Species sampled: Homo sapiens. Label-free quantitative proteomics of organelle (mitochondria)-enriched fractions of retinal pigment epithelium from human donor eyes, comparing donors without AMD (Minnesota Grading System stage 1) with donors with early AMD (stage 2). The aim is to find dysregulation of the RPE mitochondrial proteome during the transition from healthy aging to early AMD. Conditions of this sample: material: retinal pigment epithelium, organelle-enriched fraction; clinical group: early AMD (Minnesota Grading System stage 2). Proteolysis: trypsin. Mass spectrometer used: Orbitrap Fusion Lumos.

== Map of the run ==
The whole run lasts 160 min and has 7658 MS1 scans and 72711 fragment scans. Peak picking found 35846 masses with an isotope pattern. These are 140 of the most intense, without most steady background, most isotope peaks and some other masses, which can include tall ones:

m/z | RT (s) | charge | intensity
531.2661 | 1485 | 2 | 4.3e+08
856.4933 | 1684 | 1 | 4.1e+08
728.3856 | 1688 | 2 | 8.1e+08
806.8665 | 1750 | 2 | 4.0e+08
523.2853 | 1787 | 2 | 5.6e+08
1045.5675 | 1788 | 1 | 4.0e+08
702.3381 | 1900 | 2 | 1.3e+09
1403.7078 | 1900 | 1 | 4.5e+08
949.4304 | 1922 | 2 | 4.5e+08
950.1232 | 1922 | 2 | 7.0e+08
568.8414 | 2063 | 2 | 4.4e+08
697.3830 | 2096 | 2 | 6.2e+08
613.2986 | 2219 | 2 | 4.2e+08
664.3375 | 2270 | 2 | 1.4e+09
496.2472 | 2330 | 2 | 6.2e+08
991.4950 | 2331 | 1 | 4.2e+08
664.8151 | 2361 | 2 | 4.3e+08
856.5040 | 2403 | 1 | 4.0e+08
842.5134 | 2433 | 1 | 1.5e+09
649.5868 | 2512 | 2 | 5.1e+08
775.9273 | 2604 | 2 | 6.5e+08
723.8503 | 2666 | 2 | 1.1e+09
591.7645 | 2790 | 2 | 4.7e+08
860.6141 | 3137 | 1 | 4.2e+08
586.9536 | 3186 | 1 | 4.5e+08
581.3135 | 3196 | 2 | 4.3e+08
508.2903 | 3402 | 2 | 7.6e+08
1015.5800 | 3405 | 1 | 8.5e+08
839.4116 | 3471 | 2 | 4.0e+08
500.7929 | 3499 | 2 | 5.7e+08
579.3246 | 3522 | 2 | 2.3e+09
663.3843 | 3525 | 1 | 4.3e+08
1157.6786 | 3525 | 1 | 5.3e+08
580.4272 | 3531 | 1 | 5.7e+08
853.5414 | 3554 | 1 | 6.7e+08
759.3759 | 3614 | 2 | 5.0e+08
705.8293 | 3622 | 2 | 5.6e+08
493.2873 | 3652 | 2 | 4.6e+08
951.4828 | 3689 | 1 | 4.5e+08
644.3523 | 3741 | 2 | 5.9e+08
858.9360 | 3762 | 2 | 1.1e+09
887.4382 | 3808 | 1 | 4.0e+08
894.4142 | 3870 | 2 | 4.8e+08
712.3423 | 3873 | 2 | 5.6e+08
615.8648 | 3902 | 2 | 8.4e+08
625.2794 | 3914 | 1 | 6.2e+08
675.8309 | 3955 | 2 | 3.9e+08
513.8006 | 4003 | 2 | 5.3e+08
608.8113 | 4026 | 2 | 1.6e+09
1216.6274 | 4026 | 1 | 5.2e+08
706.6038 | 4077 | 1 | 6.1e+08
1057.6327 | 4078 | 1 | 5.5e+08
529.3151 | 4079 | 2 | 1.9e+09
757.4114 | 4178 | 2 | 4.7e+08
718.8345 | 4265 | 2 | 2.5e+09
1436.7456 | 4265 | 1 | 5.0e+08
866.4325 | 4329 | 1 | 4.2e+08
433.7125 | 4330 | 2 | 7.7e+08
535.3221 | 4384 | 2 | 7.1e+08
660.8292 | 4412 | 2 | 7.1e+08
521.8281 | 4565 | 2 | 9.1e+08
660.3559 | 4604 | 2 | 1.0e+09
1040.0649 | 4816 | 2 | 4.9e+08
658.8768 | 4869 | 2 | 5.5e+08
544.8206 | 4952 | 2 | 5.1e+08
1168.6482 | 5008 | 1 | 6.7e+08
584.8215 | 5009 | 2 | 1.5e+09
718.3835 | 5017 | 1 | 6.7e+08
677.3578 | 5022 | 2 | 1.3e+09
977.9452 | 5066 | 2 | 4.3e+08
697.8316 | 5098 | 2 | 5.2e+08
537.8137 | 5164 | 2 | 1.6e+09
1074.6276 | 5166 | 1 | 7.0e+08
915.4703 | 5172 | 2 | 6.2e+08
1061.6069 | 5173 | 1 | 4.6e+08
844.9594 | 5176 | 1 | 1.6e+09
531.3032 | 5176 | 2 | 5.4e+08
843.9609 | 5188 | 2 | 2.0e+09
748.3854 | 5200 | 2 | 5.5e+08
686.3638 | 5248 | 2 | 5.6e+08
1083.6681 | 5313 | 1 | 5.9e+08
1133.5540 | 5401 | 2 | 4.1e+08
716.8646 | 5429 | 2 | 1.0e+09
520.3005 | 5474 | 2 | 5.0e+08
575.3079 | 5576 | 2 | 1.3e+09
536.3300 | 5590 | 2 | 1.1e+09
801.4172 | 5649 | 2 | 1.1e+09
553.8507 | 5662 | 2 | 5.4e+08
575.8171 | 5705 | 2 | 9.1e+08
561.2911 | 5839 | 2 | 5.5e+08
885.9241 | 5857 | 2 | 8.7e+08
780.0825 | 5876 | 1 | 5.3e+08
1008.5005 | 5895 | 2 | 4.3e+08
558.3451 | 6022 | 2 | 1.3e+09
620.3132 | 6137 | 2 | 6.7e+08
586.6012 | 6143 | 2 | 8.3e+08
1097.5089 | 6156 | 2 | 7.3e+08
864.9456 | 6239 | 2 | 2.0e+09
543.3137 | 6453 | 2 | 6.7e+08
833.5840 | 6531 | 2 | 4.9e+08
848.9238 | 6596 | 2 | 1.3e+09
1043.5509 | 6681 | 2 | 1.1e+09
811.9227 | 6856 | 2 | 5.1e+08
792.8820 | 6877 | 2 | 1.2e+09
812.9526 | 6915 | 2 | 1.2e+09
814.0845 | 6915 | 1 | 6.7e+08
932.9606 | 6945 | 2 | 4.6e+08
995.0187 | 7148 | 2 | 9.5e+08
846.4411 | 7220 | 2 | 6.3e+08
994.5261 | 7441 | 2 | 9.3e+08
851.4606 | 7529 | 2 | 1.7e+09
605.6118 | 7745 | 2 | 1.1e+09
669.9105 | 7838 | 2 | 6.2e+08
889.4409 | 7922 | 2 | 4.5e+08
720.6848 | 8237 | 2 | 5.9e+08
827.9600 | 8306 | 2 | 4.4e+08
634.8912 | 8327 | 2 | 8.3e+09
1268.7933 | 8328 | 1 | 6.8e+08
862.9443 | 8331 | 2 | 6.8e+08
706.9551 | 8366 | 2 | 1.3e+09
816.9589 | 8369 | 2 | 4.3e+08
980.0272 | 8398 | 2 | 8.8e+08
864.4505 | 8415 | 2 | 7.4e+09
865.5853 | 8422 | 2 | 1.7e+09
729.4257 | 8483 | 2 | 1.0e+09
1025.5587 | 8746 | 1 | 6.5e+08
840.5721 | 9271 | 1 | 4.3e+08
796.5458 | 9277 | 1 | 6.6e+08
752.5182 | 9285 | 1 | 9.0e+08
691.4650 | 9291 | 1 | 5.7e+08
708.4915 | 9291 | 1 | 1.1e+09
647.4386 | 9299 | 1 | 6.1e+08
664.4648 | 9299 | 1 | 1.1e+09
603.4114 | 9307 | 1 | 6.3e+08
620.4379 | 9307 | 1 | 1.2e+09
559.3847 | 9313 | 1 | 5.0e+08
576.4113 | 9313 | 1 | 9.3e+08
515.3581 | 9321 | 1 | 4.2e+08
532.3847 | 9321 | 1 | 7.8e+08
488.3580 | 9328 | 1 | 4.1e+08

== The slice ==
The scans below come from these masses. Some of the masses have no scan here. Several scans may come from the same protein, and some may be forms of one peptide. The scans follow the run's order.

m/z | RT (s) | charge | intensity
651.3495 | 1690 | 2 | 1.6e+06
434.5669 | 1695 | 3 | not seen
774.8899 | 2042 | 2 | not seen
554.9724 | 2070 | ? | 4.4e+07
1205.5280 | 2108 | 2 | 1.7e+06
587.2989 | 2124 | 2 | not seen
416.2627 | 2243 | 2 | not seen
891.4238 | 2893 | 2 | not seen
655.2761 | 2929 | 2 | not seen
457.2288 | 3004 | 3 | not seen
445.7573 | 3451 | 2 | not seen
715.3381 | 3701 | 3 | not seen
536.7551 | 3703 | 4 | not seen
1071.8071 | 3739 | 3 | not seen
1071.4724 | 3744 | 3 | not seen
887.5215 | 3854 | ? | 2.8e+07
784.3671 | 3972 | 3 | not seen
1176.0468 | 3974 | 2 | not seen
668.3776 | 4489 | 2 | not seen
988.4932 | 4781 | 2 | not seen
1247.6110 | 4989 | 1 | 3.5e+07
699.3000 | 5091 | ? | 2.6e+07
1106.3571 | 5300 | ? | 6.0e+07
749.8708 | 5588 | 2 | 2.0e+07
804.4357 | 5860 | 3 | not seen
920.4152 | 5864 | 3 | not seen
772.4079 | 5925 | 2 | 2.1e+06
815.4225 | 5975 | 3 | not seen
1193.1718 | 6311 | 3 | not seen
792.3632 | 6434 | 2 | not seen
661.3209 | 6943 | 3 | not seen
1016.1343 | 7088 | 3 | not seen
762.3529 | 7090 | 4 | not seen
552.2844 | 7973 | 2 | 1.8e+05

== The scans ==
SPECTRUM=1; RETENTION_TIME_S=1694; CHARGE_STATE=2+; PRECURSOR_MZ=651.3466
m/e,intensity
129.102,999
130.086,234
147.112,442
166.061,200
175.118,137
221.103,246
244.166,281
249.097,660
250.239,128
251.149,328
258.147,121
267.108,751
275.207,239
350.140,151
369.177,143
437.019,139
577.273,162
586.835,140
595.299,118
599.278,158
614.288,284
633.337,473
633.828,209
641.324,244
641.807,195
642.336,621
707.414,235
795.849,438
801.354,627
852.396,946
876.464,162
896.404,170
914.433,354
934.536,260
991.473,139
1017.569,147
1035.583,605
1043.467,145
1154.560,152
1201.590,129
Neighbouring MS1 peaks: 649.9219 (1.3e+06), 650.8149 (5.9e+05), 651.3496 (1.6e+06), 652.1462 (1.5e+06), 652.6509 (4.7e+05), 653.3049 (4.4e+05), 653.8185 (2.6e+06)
Labelled peaks: 129.102 is y1-H2O+, 130.086 is y1-NH3+, 147.112 is y1+, 249.097 is b2-H2O+, 267.108 is b2+, 275.207 is y2+, 350.140 is b3-H2O+, 577.273 is b5-H2O+, 642.336 is precursor-H2O++, 707.414 is y6+, 934.536 is y8+, 1017.569 is y9-H2O+, 1035.583 is y9+
Proposed peptides:
- EHTNLMSTLKK [99%]

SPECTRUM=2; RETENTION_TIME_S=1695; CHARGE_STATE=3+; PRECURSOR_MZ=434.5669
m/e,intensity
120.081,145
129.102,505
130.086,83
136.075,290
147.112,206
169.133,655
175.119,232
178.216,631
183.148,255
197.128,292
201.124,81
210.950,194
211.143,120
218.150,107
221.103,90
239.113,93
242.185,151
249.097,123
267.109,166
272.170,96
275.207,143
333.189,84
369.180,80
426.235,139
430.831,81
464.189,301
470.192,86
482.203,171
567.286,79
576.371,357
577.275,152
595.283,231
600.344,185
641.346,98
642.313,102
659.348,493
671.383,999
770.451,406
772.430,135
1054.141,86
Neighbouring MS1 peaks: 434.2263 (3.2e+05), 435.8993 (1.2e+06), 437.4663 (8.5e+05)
Same neutral mass as scan 1, at another charge and at about the same time. The peaks in common include that scan's b2+, y1+ and y2+.
Labelled peaks: 129.102 is y1-H2O+, 130.086 is y1-NH3+, 147.112 is y1+, 239.113 is a2+, 249.097 is b2-H2O+, 267.109 is b2+, 275.207 is y2+, 464.189 is b4-H2O+, 482.203 is b4+, 567.286 is a5+, 576.371 is y5+, 577.275 is b5-H2O+, 595.283 is b5+
Proposed peptides:
- EHTNLMSTLKK [99%]

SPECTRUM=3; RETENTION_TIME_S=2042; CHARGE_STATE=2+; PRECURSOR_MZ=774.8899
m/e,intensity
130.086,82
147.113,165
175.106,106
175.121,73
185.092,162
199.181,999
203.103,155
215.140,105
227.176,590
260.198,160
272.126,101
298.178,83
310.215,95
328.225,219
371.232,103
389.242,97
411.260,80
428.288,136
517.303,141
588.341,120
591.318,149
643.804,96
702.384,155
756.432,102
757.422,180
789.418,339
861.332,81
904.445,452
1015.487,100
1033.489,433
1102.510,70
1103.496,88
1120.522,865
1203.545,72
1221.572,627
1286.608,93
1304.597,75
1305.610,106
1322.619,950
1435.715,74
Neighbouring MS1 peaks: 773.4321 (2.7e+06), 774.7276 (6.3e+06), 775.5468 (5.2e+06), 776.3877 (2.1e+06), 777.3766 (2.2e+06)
Labelled peaks: 130.086 is y1-NH3+, 147.113 is y1+, 185.092 is int(TT-H2O), 199.181 is a2+, 203.103 is int(TT), 215.140 is int(LT), 227.176 is b2+, 260.198 is y2+, 310.215 is b3-H2O+, 328.225 is b3+, 371.232 is y3-H2O+, 389.242 is y3+, 411.260 is b4-H2O+, 517.303 is y4+, 588.341 is y5+, 702.384 is y6+, 789.418 is y7+, 904.445 is y8+, 1015.487 is y9-H2O+, 1033.489 is y9+, 1102.510 is y10-H2O+, 1103.496 is y10-NH3+, 1120.522 is y10+, 1221.572 is y11+, 1304.597 is y12-H2O+, 1305.610 is y12-H2O+ iso1, 1322.619 is y12+, 1435.715 is y13+
Proposed peptides:
- ILTTSEDSNAQEIK [99%]

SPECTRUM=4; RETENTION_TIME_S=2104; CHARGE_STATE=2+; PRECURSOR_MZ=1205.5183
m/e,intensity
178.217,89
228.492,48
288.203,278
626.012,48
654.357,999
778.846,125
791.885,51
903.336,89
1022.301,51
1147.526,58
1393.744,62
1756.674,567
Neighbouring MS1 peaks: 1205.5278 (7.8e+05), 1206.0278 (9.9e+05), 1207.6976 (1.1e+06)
Labelled peaks: 288.203 is y2+, 654.357 is y6+, 778.846 is y15++, 1756.674 is b17+
Proposed peptides:
- [+42.0106]-SSPQAPEDGQGC[+57.0215]GDRGDPPGDLR [60%]

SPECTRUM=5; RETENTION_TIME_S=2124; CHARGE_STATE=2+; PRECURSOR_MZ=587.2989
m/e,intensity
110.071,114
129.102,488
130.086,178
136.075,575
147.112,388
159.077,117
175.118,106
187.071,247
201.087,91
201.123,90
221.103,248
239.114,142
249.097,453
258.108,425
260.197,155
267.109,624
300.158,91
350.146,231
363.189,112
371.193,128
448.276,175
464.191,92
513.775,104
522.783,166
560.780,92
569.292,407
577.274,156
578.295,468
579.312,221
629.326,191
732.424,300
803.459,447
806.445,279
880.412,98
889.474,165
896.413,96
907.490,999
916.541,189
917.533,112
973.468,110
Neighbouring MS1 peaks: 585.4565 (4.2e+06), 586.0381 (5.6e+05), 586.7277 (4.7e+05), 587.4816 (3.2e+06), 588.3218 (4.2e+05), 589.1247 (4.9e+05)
Compared with scan 1, this peptide measures about 128.10 Da lighter. The peaks in common include scan 1's b2+ and y1+. Shifted by that mass: scan 1's y6+ to 579.312 (y5+ here), y8+ to 806.445 (y7+ here), y9+ to 907.490 (y8+ here).
Labelled peaks: 110.071 is immonium H, 129.102 is y1-H2O+, 130.086 is y1-NH3+, 147.112 is y1+, 239.114 is a2+, 249.097 is b2-H2O+, 260.197 is y2+, 267.109 is b2+, 350.146 is b3-H2O+, 448.276 is y4+, 464.191 is b4-H2O+, 513.775 is y9-H2O++, 522.783 is y9++, 577.274 is b5-H2O+, 578.295 is precursor-H2O++, 579.312 is y5+, 806.445 is y7+, 889.474 is y8-H2O+, 907.490 is y8+
Proposed peptides:
- EHTNLMSTLK [99%]
Likely interfering peptide: DAALATALGDKK [z=2] - 187.071 is b2+, 258.108 is b3+, 371.193 is b4+, 732.424 is y7+, 803.459 is y8+, 916.541 is y9+

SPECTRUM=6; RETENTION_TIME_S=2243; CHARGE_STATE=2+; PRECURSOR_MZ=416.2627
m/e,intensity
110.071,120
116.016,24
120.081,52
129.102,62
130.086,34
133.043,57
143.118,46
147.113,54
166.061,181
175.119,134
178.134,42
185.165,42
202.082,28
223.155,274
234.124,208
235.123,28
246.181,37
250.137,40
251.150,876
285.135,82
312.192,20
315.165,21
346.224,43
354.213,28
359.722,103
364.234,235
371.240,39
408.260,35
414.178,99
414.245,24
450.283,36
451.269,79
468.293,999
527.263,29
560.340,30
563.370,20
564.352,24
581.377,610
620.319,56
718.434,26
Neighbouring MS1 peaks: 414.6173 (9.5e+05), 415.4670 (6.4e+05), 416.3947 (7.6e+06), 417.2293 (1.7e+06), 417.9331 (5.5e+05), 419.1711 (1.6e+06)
Labelled peaks: 110.071 is immonium H, 175.119 is y1+, 223.155 is a2+, 251.150 is b2+, 346.224 is b3-H2O+, 354.213 is y3-NH3+, 359.722 is y6++, 364.234 is b3+, 371.240 is y3+, 450.283 is y4-H2O+, 451.269 is y4-NH3+, 468.293 is y4+, 564.352 is y5-NH3+, 581.377 is y5+, 718.434 is y6+
Proposed peptides:
- LHLPPVR [99%]

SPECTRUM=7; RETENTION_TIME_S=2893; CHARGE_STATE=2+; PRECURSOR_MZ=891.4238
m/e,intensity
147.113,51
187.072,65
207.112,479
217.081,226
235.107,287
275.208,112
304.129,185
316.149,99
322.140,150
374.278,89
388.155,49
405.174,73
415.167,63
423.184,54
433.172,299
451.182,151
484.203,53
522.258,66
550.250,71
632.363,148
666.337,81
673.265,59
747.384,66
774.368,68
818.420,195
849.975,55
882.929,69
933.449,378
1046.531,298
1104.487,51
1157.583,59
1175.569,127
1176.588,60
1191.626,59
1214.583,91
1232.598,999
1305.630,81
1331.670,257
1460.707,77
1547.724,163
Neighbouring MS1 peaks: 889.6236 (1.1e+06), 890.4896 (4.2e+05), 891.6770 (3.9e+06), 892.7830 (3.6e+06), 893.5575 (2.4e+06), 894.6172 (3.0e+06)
Labelled peaks: 147.113 is y1+, 187.072 is int(GE), 207.112 is a2+, 217.081 is int(SE), 235.107 is b2+, 275.208 is y2+, 304.129 is b3-H2O+, 316.149 is int(SEV), 322.140 is b3+, 374.278 is y3+, 423.184 is a4+, 433.172 is b4-H2O+, 451.182 is b4+, 522.258 is a5+, 550.250 is b5+, 632.363 is y5+, 666.337 is y12++, 747.384 is y6+, 774.368 is y14++, 818.420 is y7+, 933.449 is y8+, 1046.531 is y9+, 1157.583 is y10-H2O+, 1175.569 is y10+, 1214.583 is y11-H2O+, 1232.598 is y11+, 1331.670 is y12+, 1460.707 is y13+, 1547.724 is y14+
Proposed peptides:
- SFSEVGEIDADEEVKK [99%]

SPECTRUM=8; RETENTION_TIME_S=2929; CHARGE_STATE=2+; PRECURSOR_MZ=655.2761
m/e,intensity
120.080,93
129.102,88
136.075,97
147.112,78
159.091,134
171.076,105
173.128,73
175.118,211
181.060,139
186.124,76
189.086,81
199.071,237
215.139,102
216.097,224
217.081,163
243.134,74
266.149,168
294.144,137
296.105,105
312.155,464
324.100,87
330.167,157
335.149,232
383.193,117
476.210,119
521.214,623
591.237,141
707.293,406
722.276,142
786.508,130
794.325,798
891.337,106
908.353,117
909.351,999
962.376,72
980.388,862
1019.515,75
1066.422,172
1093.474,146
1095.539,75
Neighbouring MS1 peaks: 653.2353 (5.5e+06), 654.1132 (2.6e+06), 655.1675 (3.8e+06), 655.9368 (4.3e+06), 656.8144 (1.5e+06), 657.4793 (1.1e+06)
Labelled peaks: 159.091 is immonium W, 175.118 is y1+, 189.086 is a2+, 199.071 is b2-H2O+, 217.081 is b2+, 312.155 is b3-H2O+, 330.167 is b3+, 335.149 is y2+, 383.193 is b4-H2O+, 521.214 is y4+, 707.293 is y5+, 794.325 is y6+, 891.337 is y7-H2O+, 909.351 is y7+, 962.376 is y8-H2O+, 980.388 is y8+, 1093.474 is y9+
Proposed peptides:
- ESLADSWGEC[+57.0215]R [99%]

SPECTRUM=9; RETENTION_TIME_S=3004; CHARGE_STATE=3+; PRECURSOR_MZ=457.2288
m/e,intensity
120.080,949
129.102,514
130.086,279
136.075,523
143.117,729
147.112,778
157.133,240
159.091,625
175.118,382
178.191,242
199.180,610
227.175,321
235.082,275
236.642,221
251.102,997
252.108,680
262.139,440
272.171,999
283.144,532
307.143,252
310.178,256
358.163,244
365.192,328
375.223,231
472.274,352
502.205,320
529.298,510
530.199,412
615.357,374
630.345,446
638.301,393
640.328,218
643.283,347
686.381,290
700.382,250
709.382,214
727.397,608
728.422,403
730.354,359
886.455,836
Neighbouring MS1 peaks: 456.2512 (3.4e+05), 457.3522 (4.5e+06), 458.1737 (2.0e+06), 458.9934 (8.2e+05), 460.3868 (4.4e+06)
Labelled peaks: 129.102 is y1-H2O+, 130.086 is y1-NH3+, 136.075 is immonium Y, 147.112 is y1+, 236.642 is y4++, 251.102 is a2+, 262.139 is y2+, 365.192 is int(NHL), 375.223 is y3+, 472.274 is y4+, 502.205 is a4+, 529.298 is y5+, 530.199 is b4+, 630.345 is y6+, 643.283 is b5+, 709.382 is y7-H2O+, 727.397 is y7+
Proposed peptides:
- DYNHLPTGPLDK [99%]

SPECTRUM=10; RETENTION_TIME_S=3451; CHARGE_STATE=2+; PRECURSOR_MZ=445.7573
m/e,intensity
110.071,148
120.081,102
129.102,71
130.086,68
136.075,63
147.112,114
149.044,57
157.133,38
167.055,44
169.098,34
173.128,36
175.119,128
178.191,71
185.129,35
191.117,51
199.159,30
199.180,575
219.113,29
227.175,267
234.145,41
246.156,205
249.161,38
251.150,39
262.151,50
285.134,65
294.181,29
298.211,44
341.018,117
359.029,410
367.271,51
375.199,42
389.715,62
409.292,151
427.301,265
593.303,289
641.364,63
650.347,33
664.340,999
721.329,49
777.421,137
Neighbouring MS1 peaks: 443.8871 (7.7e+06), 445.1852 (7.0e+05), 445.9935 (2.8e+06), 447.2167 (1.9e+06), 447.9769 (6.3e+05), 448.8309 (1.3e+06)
Labelled peaks: 120.081 is immonium F, 157.133 is int(LA-CO), 175.119 is y1+, 185.129 is int(LA), 191.117 is int(AF-CO), 199.180 is a2+, 219.113 is int(AF), 227.175 is b2+, 246.156 is y2+, 298.211 is b3+, 375.199 is y3+, 593.303 is y5+, 664.340 is y6+, 777.421 is y7+
Proposed peptides:
- LLAFAEAR [99%]

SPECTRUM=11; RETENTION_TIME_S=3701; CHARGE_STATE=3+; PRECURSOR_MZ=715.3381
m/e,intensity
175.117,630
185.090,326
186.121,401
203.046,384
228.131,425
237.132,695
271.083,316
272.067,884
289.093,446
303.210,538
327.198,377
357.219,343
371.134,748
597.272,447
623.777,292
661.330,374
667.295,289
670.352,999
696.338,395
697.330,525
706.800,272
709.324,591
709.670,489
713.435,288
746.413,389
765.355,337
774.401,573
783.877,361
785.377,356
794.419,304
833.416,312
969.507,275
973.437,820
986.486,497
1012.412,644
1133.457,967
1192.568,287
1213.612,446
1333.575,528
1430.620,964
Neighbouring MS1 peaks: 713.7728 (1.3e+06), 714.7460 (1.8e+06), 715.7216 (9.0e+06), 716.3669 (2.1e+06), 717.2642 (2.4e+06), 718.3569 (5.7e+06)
Labelled peaks: 175.117 is y1+, 185.090 is int(PS), 228.131 is int(IN), 271.083 is b2-H2O+, 272.067 is b2-NH3+, 289.093 is b2+, 303.210 is y2+, 327.198 is int(VIN), 371.134 is b3-NH3+, 597.272 is b5-H2O+, 623.777 is y10++, 667.295 is y11++, 670.352 is y5+, 696.338 is b6-H2O+, 697.330 is b6-NH3+, 709.324 is precursor-H2O+++, 765.355 is y13++, 785.377 is y6+, 973.437 is y8+, 1133.457 is y9+, 1333.575 is y11+, 1430.620 is y12+
Proposed peptides:
- QC[+57.0215]VINVPSLC[+57.0215]GMDHTEKR [99%]

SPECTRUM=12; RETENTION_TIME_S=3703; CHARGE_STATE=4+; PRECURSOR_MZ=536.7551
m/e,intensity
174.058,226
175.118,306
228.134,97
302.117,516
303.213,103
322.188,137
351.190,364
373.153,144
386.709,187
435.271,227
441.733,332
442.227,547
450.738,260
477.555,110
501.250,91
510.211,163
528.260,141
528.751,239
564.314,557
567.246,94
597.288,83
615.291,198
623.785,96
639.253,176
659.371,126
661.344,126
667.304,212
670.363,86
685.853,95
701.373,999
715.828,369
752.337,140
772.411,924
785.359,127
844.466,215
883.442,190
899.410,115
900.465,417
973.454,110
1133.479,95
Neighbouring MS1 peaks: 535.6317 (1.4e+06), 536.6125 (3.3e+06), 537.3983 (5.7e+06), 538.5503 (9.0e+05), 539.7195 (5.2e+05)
Same neutral mass as scan 11, at another charge and at about the same time. Recurring here: scan 11's y1+, y2+, y5+, y8+, y9+, y10++ and y11++.
Labelled peaks: 175.118 is y1+, 303.213 is y2+, 477.555 is y12+++, 501.250 is b4+, 567.246 is y9++, 615.291 is b5+, 623.785 is y10++, 667.304 is y11++, 670.363 is y5+, 715.828 is y12++, 899.410 is y7-NH3+, 973.454 is y8+, 1133.479 is y9+
Proposed peptides:
- QC[+57.0215]VINVPSLC[+57.0215]GMDHTEKR [99%]

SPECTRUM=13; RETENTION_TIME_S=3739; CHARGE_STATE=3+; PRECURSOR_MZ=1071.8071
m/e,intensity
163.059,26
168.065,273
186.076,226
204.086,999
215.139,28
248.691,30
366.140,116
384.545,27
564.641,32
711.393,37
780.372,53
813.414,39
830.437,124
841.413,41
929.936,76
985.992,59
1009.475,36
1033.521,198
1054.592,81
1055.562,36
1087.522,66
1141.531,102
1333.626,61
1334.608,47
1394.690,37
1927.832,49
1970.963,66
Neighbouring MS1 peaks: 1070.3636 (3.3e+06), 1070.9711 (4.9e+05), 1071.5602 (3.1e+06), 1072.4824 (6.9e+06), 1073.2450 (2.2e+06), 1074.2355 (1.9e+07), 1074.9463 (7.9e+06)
Labelled peaks: 168.065 is HexNAc-2H2O oxonium, 186.076 is HexNAc-H2O oxonium, 204.086 is HexNAc oxonium, 366.140 is HexHexNAc oxonium, 780.372 is y15++, 813.414 is y9-NH3+, 830.437 is y9+, 841.413 is b7+, 985.992 is Y0++, 1009.475 is b9-NH3+, 1087.522 is Y1++, 1141.531 is b10+, 1394.690 is b13+, 1970.963 is Y0+
Proposed peptides:
- LQGLENWGQDPGVSANASK with an N-glycan of about 1241 Da, composition not settled, taking the precursor as the M+1 isotope peak [90%]

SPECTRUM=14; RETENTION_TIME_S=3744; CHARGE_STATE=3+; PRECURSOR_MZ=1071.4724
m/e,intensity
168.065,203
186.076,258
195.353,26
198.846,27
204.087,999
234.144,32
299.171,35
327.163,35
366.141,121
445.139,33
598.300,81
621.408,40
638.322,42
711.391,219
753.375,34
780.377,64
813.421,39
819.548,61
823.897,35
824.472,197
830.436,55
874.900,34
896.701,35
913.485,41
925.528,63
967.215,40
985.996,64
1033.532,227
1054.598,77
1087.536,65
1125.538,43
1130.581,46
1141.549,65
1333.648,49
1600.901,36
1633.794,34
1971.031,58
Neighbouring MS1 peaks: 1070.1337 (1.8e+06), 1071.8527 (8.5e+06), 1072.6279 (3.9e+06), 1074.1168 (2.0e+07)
Labelled peaks: none made
Proposed peptides: not identified

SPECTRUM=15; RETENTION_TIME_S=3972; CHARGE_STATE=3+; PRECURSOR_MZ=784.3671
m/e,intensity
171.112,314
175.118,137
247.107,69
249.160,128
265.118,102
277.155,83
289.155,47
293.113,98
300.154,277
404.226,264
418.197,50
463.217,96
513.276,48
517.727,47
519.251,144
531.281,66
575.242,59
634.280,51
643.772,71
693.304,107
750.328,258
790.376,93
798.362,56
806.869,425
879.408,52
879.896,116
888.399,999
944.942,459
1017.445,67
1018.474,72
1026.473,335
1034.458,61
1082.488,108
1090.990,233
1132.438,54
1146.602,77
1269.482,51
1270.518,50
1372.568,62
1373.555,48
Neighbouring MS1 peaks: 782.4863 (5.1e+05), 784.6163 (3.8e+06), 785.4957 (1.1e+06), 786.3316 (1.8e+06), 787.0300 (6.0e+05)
Labelled peaks: 171.112 is b2+, 175.118 is y1+, 249.160 is int(YL-CO), 265.118 is int(EY-CO), 277.155 is int(YL), 293.113 is int(EY), 300.154 is b3+, 404.226 is y3+, 463.217 is b4+, 517.727 is y8++, 519.251 is y4+, 575.242 is y9++, 634.280 is y5+, 643.772 is y10++, 693.304 is y11++, 750.328 is y12++, 790.376 is y6+, 798.362 is y13-NH3++, 806.869 is y13++, 879.896 is y14-NH3++, 888.399 is y14++, 944.942 is y15++, 1026.473 is y16++, 1034.458 is y8+, 1082.488 is y17-NH3++, 1090.990 is y17++, 1132.438 is y9-NH3+
Proposed peptides:
- GLEYLYLNVHDEDRDDQTR [99%]

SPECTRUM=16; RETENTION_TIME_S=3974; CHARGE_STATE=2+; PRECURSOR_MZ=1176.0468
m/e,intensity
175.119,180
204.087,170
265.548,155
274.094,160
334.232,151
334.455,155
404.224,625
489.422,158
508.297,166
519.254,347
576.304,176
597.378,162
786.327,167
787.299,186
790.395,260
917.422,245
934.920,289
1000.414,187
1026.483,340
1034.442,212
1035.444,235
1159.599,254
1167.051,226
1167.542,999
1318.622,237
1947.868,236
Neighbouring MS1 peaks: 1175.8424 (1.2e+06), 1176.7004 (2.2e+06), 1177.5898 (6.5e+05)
Same neutral mass as scan 15, at another charge and at about the same time. The peaks in common include that scan's y1+, y3+, y4+, y8+ and y16++.
Labelled peaks: 175.119 is y1+, 404.224 is y3+, 519.254 is y4+, 576.304 is b5+, 790.395 is y6+, 1026.483 is y16++, 1034.442 is y8+, 1035.444 is y8+ iso1, 1167.051 is precursor-H2O++, 1167.542 is precursor-NH3++, 1947.868 is b16+
Proposed peptides:
- GLEYLYLNVHDEDRDDQTR [90%]

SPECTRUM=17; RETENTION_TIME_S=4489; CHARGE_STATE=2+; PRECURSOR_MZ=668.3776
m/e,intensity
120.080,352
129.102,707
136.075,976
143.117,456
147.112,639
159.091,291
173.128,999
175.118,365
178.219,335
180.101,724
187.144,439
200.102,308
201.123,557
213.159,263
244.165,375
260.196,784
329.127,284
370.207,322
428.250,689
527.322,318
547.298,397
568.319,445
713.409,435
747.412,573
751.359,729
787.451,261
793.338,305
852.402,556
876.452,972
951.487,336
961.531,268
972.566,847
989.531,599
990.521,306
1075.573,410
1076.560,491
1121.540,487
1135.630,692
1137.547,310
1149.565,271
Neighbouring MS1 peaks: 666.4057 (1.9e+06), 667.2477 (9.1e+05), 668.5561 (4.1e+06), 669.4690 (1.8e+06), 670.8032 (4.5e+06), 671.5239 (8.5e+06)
Labelled peaks: 129.102 is y1-H2O+, 136.075 is immonium Y, 147.112 is y1+, 173.128 is a2+, 201.123 is b2+, 260.196 is y2+, 428.250 is y4-H2O+, 568.319 is y10++, 787.451 is y7+, 961.531 is b9+, 972.566 is y9+, 1076.560 is b10+, 1135.630 is y10+
Proposed peptides:
- SLYGKDLIADLK [99%]

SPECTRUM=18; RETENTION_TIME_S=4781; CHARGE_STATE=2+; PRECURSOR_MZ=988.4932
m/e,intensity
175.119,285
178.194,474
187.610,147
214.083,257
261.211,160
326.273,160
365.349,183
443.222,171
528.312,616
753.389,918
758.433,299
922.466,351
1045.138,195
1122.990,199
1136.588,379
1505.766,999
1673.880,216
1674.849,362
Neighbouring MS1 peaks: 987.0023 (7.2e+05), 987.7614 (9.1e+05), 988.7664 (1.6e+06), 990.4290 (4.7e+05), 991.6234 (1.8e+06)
Labelled peaks: 175.119 is y1+, 214.083 is b3-H2O+, 753.389 is y16++, 922.466 is y9+, 1136.588 is y11+, 1505.766 is y16+, 1673.880 is y18+
Proposed peptides:
- SSGAPAPGSGATIFALSSGQGR [60%]

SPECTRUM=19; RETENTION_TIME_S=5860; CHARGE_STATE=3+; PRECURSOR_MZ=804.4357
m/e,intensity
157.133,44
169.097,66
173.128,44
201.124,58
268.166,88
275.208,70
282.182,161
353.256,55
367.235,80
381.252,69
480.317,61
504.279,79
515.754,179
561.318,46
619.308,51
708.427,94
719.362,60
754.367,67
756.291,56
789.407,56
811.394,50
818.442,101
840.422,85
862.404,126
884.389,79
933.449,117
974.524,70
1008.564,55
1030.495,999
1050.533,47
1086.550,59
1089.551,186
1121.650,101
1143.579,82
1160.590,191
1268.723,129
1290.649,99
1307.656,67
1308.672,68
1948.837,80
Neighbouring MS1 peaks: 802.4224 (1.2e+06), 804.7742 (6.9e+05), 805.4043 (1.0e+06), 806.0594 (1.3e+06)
Labelled peaks: 169.097 is int(PA), 268.166 is int(PAV), 275.208 is y2+, 282.182 is b3+, 353.256 is a4+, 367.235 is int(PAVV), 381.252 is b4+, 480.317 is b5+, 504.279 is y4+, 515.754 is y9++, 619.308 is y5+, 708.427 is b7+, 862.404 is y7+, 933.449 is y8+, 1030.495 is y9+, 1121.650 is b11+, 1143.579 is y10+, 1268.723 is b12+, 1290.649 is y11+
Proposed peptides:
- IPAVVVEKDAVFIPAGWDNDKK [99%]

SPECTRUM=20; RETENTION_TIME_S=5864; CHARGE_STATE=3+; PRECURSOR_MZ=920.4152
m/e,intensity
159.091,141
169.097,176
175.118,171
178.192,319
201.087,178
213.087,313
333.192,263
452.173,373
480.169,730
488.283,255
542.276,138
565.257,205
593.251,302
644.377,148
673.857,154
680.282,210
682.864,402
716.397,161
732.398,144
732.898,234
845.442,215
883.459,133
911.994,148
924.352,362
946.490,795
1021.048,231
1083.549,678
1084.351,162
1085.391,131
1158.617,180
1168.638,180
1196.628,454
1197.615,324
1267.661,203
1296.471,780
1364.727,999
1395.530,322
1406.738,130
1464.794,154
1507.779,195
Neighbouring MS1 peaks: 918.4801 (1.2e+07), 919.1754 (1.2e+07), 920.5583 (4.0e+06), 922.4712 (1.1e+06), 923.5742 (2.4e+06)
Labelled peaks: 169.097 is int(PA), 175.118 is y1+, 201.087 is int(EA), 213.087 is int(PD), 452.173 is a4+, 480.169 is b4+, 488.283 is y4+, 542.276 is y9++, 565.257 is a5+, 593.251 is b5+, 673.857 is y12-H2O++, 680.282 is b6+, 682.864 is y12++, 716.397 is y6+, 732.398 is y13++, 732.898 is y13++ iso1, 845.442 is y7+, 924.352 is b8+, 946.490 is y8+, 1083.549 is y9+, 1196.628 is y10+, 1267.661 is y11+, 1296.471 is b11+, 1364.727 is y12+, 1395.530 is b12+
Proposed peptides:
- C[+57.0215]Q[-17.0265]AHLSEDC[+57.0215]PDVPALHTELDEAIR [70%]

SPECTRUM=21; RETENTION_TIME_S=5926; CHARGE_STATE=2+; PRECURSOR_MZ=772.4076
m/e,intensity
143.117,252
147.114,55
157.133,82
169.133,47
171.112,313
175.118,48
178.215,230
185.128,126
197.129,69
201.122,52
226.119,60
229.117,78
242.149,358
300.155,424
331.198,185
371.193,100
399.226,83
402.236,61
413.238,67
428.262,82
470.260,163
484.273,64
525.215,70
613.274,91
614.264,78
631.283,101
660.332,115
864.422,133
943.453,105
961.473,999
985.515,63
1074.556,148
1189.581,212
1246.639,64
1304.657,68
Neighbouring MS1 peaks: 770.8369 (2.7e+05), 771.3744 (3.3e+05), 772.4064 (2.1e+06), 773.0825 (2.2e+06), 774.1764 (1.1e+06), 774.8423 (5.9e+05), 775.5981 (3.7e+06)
Labelled peaks: 143.117 is a2+, 147.114 is y1+, 157.133 is int(AL-CO), 171.112 is b2+, 185.128 is int(AL), 201.122 is int(LD-CO), 229.117 is int(LD), 242.149 is b3+, 300.155 is int(ALD), 331.198 is y3+, 399.226 is int(VALD), 402.236 is y4+, 413.238 is int(ALDL), 470.260 is b5+, 660.332 is y7+, 864.422 is y9+, 943.453 is y10-H2O+, 961.473 is y10+, 1074.556 is y11+, 1189.581 is y12+
Proposed peptides:
- AVALDLPGFGNSAPSK [99%]

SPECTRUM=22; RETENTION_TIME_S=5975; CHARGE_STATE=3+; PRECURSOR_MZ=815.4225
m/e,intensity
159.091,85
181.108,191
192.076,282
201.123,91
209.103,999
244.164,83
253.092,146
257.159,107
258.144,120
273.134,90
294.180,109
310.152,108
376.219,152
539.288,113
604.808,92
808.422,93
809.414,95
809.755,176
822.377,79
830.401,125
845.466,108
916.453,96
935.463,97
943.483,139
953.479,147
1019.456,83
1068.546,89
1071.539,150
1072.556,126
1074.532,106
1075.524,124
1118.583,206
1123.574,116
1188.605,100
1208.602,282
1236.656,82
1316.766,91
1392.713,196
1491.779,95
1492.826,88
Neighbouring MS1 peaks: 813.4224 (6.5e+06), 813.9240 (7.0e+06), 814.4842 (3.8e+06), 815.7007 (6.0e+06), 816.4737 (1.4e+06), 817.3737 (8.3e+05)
Labelled peaks: 181.108 is a2+, 201.123 is int(SL), 209.103 is b2+, 257.159 is y2-H2O+, 258.144 is y2-NH3+, 310.152 is b3+, 376.219 is y3+, 539.288 is y4+, 604.808 is y9++, 809.414 is precursor-H2O+++, 809.755 is precursor-NH3+++, 822.377 is b8-H2O+, 830.401 is y6+, 935.463 is b9-H2O+, 943.483 is y7+, 953.479 is b9+, 1071.539 is y8+, 1118.583 is y19++, 1123.574 is b11+, 1208.602 is y9+, 1236.656 is b12+, 1392.713 is y11+, 1491.779 is y12+
Proposed peptides:
- AHTDSLNTLVALHQLYQYTQK [99%]

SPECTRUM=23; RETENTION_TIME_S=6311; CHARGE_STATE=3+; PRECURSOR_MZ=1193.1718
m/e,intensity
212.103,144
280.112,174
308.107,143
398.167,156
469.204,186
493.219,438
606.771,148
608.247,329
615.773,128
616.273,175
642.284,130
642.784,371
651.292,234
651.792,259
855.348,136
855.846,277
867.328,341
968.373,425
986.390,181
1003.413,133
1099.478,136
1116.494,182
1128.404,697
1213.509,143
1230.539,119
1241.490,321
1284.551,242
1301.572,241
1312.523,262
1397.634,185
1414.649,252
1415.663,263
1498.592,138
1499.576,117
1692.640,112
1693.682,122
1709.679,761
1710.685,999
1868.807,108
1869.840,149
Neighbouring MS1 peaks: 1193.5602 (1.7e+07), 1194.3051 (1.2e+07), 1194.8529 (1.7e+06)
Labelled peaks: 212.103 is b2-H2O+, 280.112 is int(C[+57.0215]F-CO), 308.107 is int(C[+57.0215]F), 398.167 is int(PNGE), 469.204 is int(PNGEA), 493.219 is y4+, 606.771 is b11-H2O++, 608.247 is y5+, 615.773 is b11++, 616.273 is b11++ iso1, 642.284 is b12-H2O++, 642.784 is b12-NH3++, 651.292 is b12++, 651.792 is b12++ iso1, 855.348 is y16++, 855.846 is y16++ iso1, 867.328 is y8+, 968.373 is y9+, 986.390 is b9-NH3+, 1003.413 is b9+, 1099.478 is b10-NH3+, 1116.494 is b10+, 1128.404 is y10+, 1213.509 is b11-NH3+, 1230.539 is b11+, 1241.490 is y11+, 1284.551 is b12-NH3+, 1301.572 is b12+, 1312.523 is y12+, 1397.634 is b13-NH3+, 1414.649 is b13+, 1415.663 is b13+ iso1, 1498.592 is y14+, 1693.682 is b31-NH3++, 1709.679 is y16+, 1710.685 is y16+ iso1
Proposed peptides:
- QTFTGHESDINAIC[+57.0215]FFPNGEAIC[+57.0215]TGSDDASC[+57.0215]R [90%]

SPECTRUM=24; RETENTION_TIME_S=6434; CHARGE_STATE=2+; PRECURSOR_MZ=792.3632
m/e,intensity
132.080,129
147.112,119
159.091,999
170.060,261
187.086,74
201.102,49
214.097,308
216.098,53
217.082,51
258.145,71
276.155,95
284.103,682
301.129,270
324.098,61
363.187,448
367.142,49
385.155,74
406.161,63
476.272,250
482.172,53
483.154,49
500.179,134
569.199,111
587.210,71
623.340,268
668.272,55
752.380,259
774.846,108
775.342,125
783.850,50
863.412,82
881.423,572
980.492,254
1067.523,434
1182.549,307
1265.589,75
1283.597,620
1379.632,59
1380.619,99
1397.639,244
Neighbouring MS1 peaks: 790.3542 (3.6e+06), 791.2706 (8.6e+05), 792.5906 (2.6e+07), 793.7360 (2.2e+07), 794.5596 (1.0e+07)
Labelled peaks: 147.112 is y1+, 159.091 is immonium W, 216.098 is int(NT), 217.082 is int(TD), 258.145 is y2-H2O+, 276.155 is y2+, 284.103 is b2-NH3+, 301.129 is b2+, 363.187 is y3+, 406.161 is int(EEF), 476.272 is y4+, 500.179 is b4-NH3+, 587.210 is b5-NH3+, 623.340 is y5+, 752.380 is y6+, 783.850 is precursor-NH3++, 863.412 is y7-H2O+, 881.423 is y7+, 980.492 is y8+, 1067.523 is y9+, 1182.549 is y10+, 1265.589 is y11-H2O+, 1283.597 is y11+, 1379.632 is y12-H2O+, 1380.619 is y12-NH3+, 1397.639 is y12+
Proposed peptides:
- WNTDSVEEFLSEK [99%]

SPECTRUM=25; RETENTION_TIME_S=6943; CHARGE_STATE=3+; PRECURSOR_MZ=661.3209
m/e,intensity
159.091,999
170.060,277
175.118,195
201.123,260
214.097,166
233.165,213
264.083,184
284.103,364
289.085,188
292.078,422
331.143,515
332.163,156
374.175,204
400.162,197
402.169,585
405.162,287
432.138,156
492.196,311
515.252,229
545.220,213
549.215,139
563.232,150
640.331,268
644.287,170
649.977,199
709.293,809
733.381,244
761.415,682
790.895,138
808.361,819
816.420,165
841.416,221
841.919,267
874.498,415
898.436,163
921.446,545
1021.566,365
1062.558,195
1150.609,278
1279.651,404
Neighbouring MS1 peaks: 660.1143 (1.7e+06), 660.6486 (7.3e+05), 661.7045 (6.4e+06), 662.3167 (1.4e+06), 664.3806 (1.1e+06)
Against scan 24, the neutral mass is about 398.23 Da heavier. Shifted by that mass: that scan's y3+ to 761.415 (y6+ here), y4+ to 874.498 (y7+ here), y5+ to 1021.566 (y8+ here), y6+ to 1150.609 (y9+ here), y7+ to 1279.651 (y10+ here).
Labelled peaks: 159.091 is immonium W, 175.118 is y1+, 201.123 is int(LS), 284.103 is b2-NH3+, 640.331 is y10++, 733.381 is y12++, 761.415 is y6+, 790.895 is y13++, 841.416 is y14++, 841.919 is y14++ iso1, 874.498 is y7+, 898.436 is y15++, 1021.566 is y8+, 1150.609 is y9+, 1279.651 is y10+
Proposed peptides:
- WNTDSVEEFLSEKLER [99%]

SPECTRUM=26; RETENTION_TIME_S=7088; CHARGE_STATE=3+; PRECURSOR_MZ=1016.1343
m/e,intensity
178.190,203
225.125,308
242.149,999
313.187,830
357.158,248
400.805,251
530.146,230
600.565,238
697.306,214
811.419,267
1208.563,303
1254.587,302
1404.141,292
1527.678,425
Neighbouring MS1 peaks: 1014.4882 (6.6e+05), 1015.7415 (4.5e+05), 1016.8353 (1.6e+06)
Labelled peaks: 225.125 is b2-NH3+, 242.149 is b2+, 313.187 is b3+, 811.419 is y7+, 1208.563 is y10+, 1527.678 is y13+
Proposed peptides:
- IQAIDATDSC[+57.0215]IMSIGFDHMEGLEHVEK [60%]

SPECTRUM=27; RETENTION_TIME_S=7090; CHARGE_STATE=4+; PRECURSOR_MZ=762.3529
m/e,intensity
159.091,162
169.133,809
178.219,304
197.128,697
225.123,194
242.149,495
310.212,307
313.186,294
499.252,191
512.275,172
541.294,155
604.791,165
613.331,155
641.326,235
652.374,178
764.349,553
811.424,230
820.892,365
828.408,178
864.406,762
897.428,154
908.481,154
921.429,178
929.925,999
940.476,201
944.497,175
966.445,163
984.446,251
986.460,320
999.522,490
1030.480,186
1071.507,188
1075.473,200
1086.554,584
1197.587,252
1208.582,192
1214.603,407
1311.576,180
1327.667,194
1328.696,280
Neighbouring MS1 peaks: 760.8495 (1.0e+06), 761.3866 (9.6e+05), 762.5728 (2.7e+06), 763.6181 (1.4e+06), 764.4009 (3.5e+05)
Labelled peaks: 225.123 is b2-NH3+, 242.149 is b2+, 313.186 is b3+, 512.275 is y4+, 541.294 is b5+, 604.791 is y10++, 641.326 is y5+, 764.349 is y13++, 811.424 is y7+, 820.892 is y14++, 828.408 is b8+, 864.406 is y15++, 897.428 is b9-H2O+, 921.429 is y16-NH3++, 929.925 is y16++, 940.476 is y8+, 986.460 is y17++, 1071.507 is y9+, 1075.473 is b10+, 1208.582 is y10+
Proposed peptides:
- IQAIDATDSC[+57.0215]IMSIGFDHMEGLEHVEK [99%]

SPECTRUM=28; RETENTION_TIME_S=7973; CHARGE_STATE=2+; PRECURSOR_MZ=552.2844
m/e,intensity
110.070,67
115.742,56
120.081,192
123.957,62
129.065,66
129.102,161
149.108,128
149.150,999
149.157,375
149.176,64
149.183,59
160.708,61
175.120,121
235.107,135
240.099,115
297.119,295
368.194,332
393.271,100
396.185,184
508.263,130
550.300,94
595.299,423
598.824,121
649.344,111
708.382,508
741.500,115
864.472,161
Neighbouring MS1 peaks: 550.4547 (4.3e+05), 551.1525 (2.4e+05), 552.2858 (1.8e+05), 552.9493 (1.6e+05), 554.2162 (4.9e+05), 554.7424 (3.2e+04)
Labelled peaks: none made
Proposed peptides: unidentified

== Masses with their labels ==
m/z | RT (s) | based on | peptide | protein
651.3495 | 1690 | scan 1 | EHTNLMSTLKK | CLUL1
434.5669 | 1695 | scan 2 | EHTNLMSTLKK | CLUL1
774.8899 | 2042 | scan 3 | ILTTSEDSNAQEIK | LDAH
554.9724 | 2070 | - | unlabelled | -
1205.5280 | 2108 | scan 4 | [+42.0106]-SSPQAPEDGQGC[+57.0215]GDRGDPPGDLR (uncertain) | ACOT8, if the peptide is right
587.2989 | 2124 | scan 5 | EHTNLMSTLK | CLUL1
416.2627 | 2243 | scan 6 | LHLPPVR | LRPAP1
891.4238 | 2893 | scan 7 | SFSEVGEIDADEEVKK | CLUL1
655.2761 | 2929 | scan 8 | ESLADSWGEC[+57.0215]R | CLUL1
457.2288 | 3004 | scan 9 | DYNHLPTGPLDK | DMAC2L
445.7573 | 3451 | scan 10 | LLAFAEAR | NEU1 (or a close relative)
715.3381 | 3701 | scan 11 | QC[+57.0215]VINVPSLC[+57.0215]GMDHTEKR | PRKCA
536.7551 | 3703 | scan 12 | QC[+57.0215]VINVPSLC[+57.0215]GMDHTEKR | PRKCA
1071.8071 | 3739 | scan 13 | LQGLENWGQDPGVSANASK with an N-glycan of about 1241 Da, composition not settled, taking the precursor as the M+1 isotope peak | PBXIP1
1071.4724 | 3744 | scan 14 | unlabelled | -
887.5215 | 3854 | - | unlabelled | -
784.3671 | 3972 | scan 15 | GLEYLYLNVHDEDRDDQTR | DYNC1LI1
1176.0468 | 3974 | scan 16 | GLEYLYLNVHDEDRDDQTR | DYNC1LI1
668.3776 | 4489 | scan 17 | SLYGKDLIADLK | ANXA6
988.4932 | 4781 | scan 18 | SSGAPAPGSGATIFALSSGQGR (uncertain) | GTPBP3, if the peptide is right
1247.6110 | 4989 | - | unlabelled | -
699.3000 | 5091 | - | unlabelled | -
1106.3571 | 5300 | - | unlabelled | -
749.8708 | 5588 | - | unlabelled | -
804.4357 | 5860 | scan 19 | IPAVVVEKDAVFIPAGWDNDKK | DYNC1LI1
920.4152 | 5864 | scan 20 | C[+57.0215]Q[-17.0265]AHLSEDC[+57.0215]PDVPALHTELDEAIR (uncertain) | CLUL1, if the peptide is right
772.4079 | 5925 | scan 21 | AVALDLPGFGNSAPSK | ABHD14A
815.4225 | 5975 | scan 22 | AHTDSLNTLVALHQLYQYTQK | PLXNB2
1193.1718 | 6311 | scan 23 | QTFTGHESDINAIC[+57.0215]FFPNGEAIC[+57.0215]TGSDDASC[+57.0215]R | GNB3
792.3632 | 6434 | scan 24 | WNTDSVEEFLSEK | SELENOF
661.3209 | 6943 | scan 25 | WNTDSVEEFLSEKLER | SELENOF
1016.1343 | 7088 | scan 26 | IQAIDATDSC[+57.0215]IMSIGFDHMEGLEHVEK (uncertain) | DMAC2L, if the peptide is right
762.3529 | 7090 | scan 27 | IQAIDATDSC[+57.0215]IMSIGFDHMEGLEHVEK | DMAC2L
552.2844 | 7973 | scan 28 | unlabelled | -

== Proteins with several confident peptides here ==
- Scans 1, 2, 5, 7 and 8: 4 peptides of Clusterin-like protein 1 (CLUL1, Q15846). These scans cover residues 36-51, 69-79 and 107-117 of its 466 residues. Scan 20 may belong here too.
- Scans 9 and 27: 2 peptides of ATP synthase subunit s, mitochondrial (DMAC2L, Q99766). These scans cover residues 73-84 and 87-113 of its 200 residues. Scan 26 may belong here too.
- Scans 15, 16 and 19: 2 peptides of Cytoplasmic dynein 1 light intermediate chain 1 (DYNC1LI1, Q9Y6G9). These scans cover residues 98-116 and 311-332 of its 523 residues.
- Scans 24 and 25: 2 peptides of Selenoprotein F (SELENOF, O60613). These scans cover residues 149-164 of its 165 residues.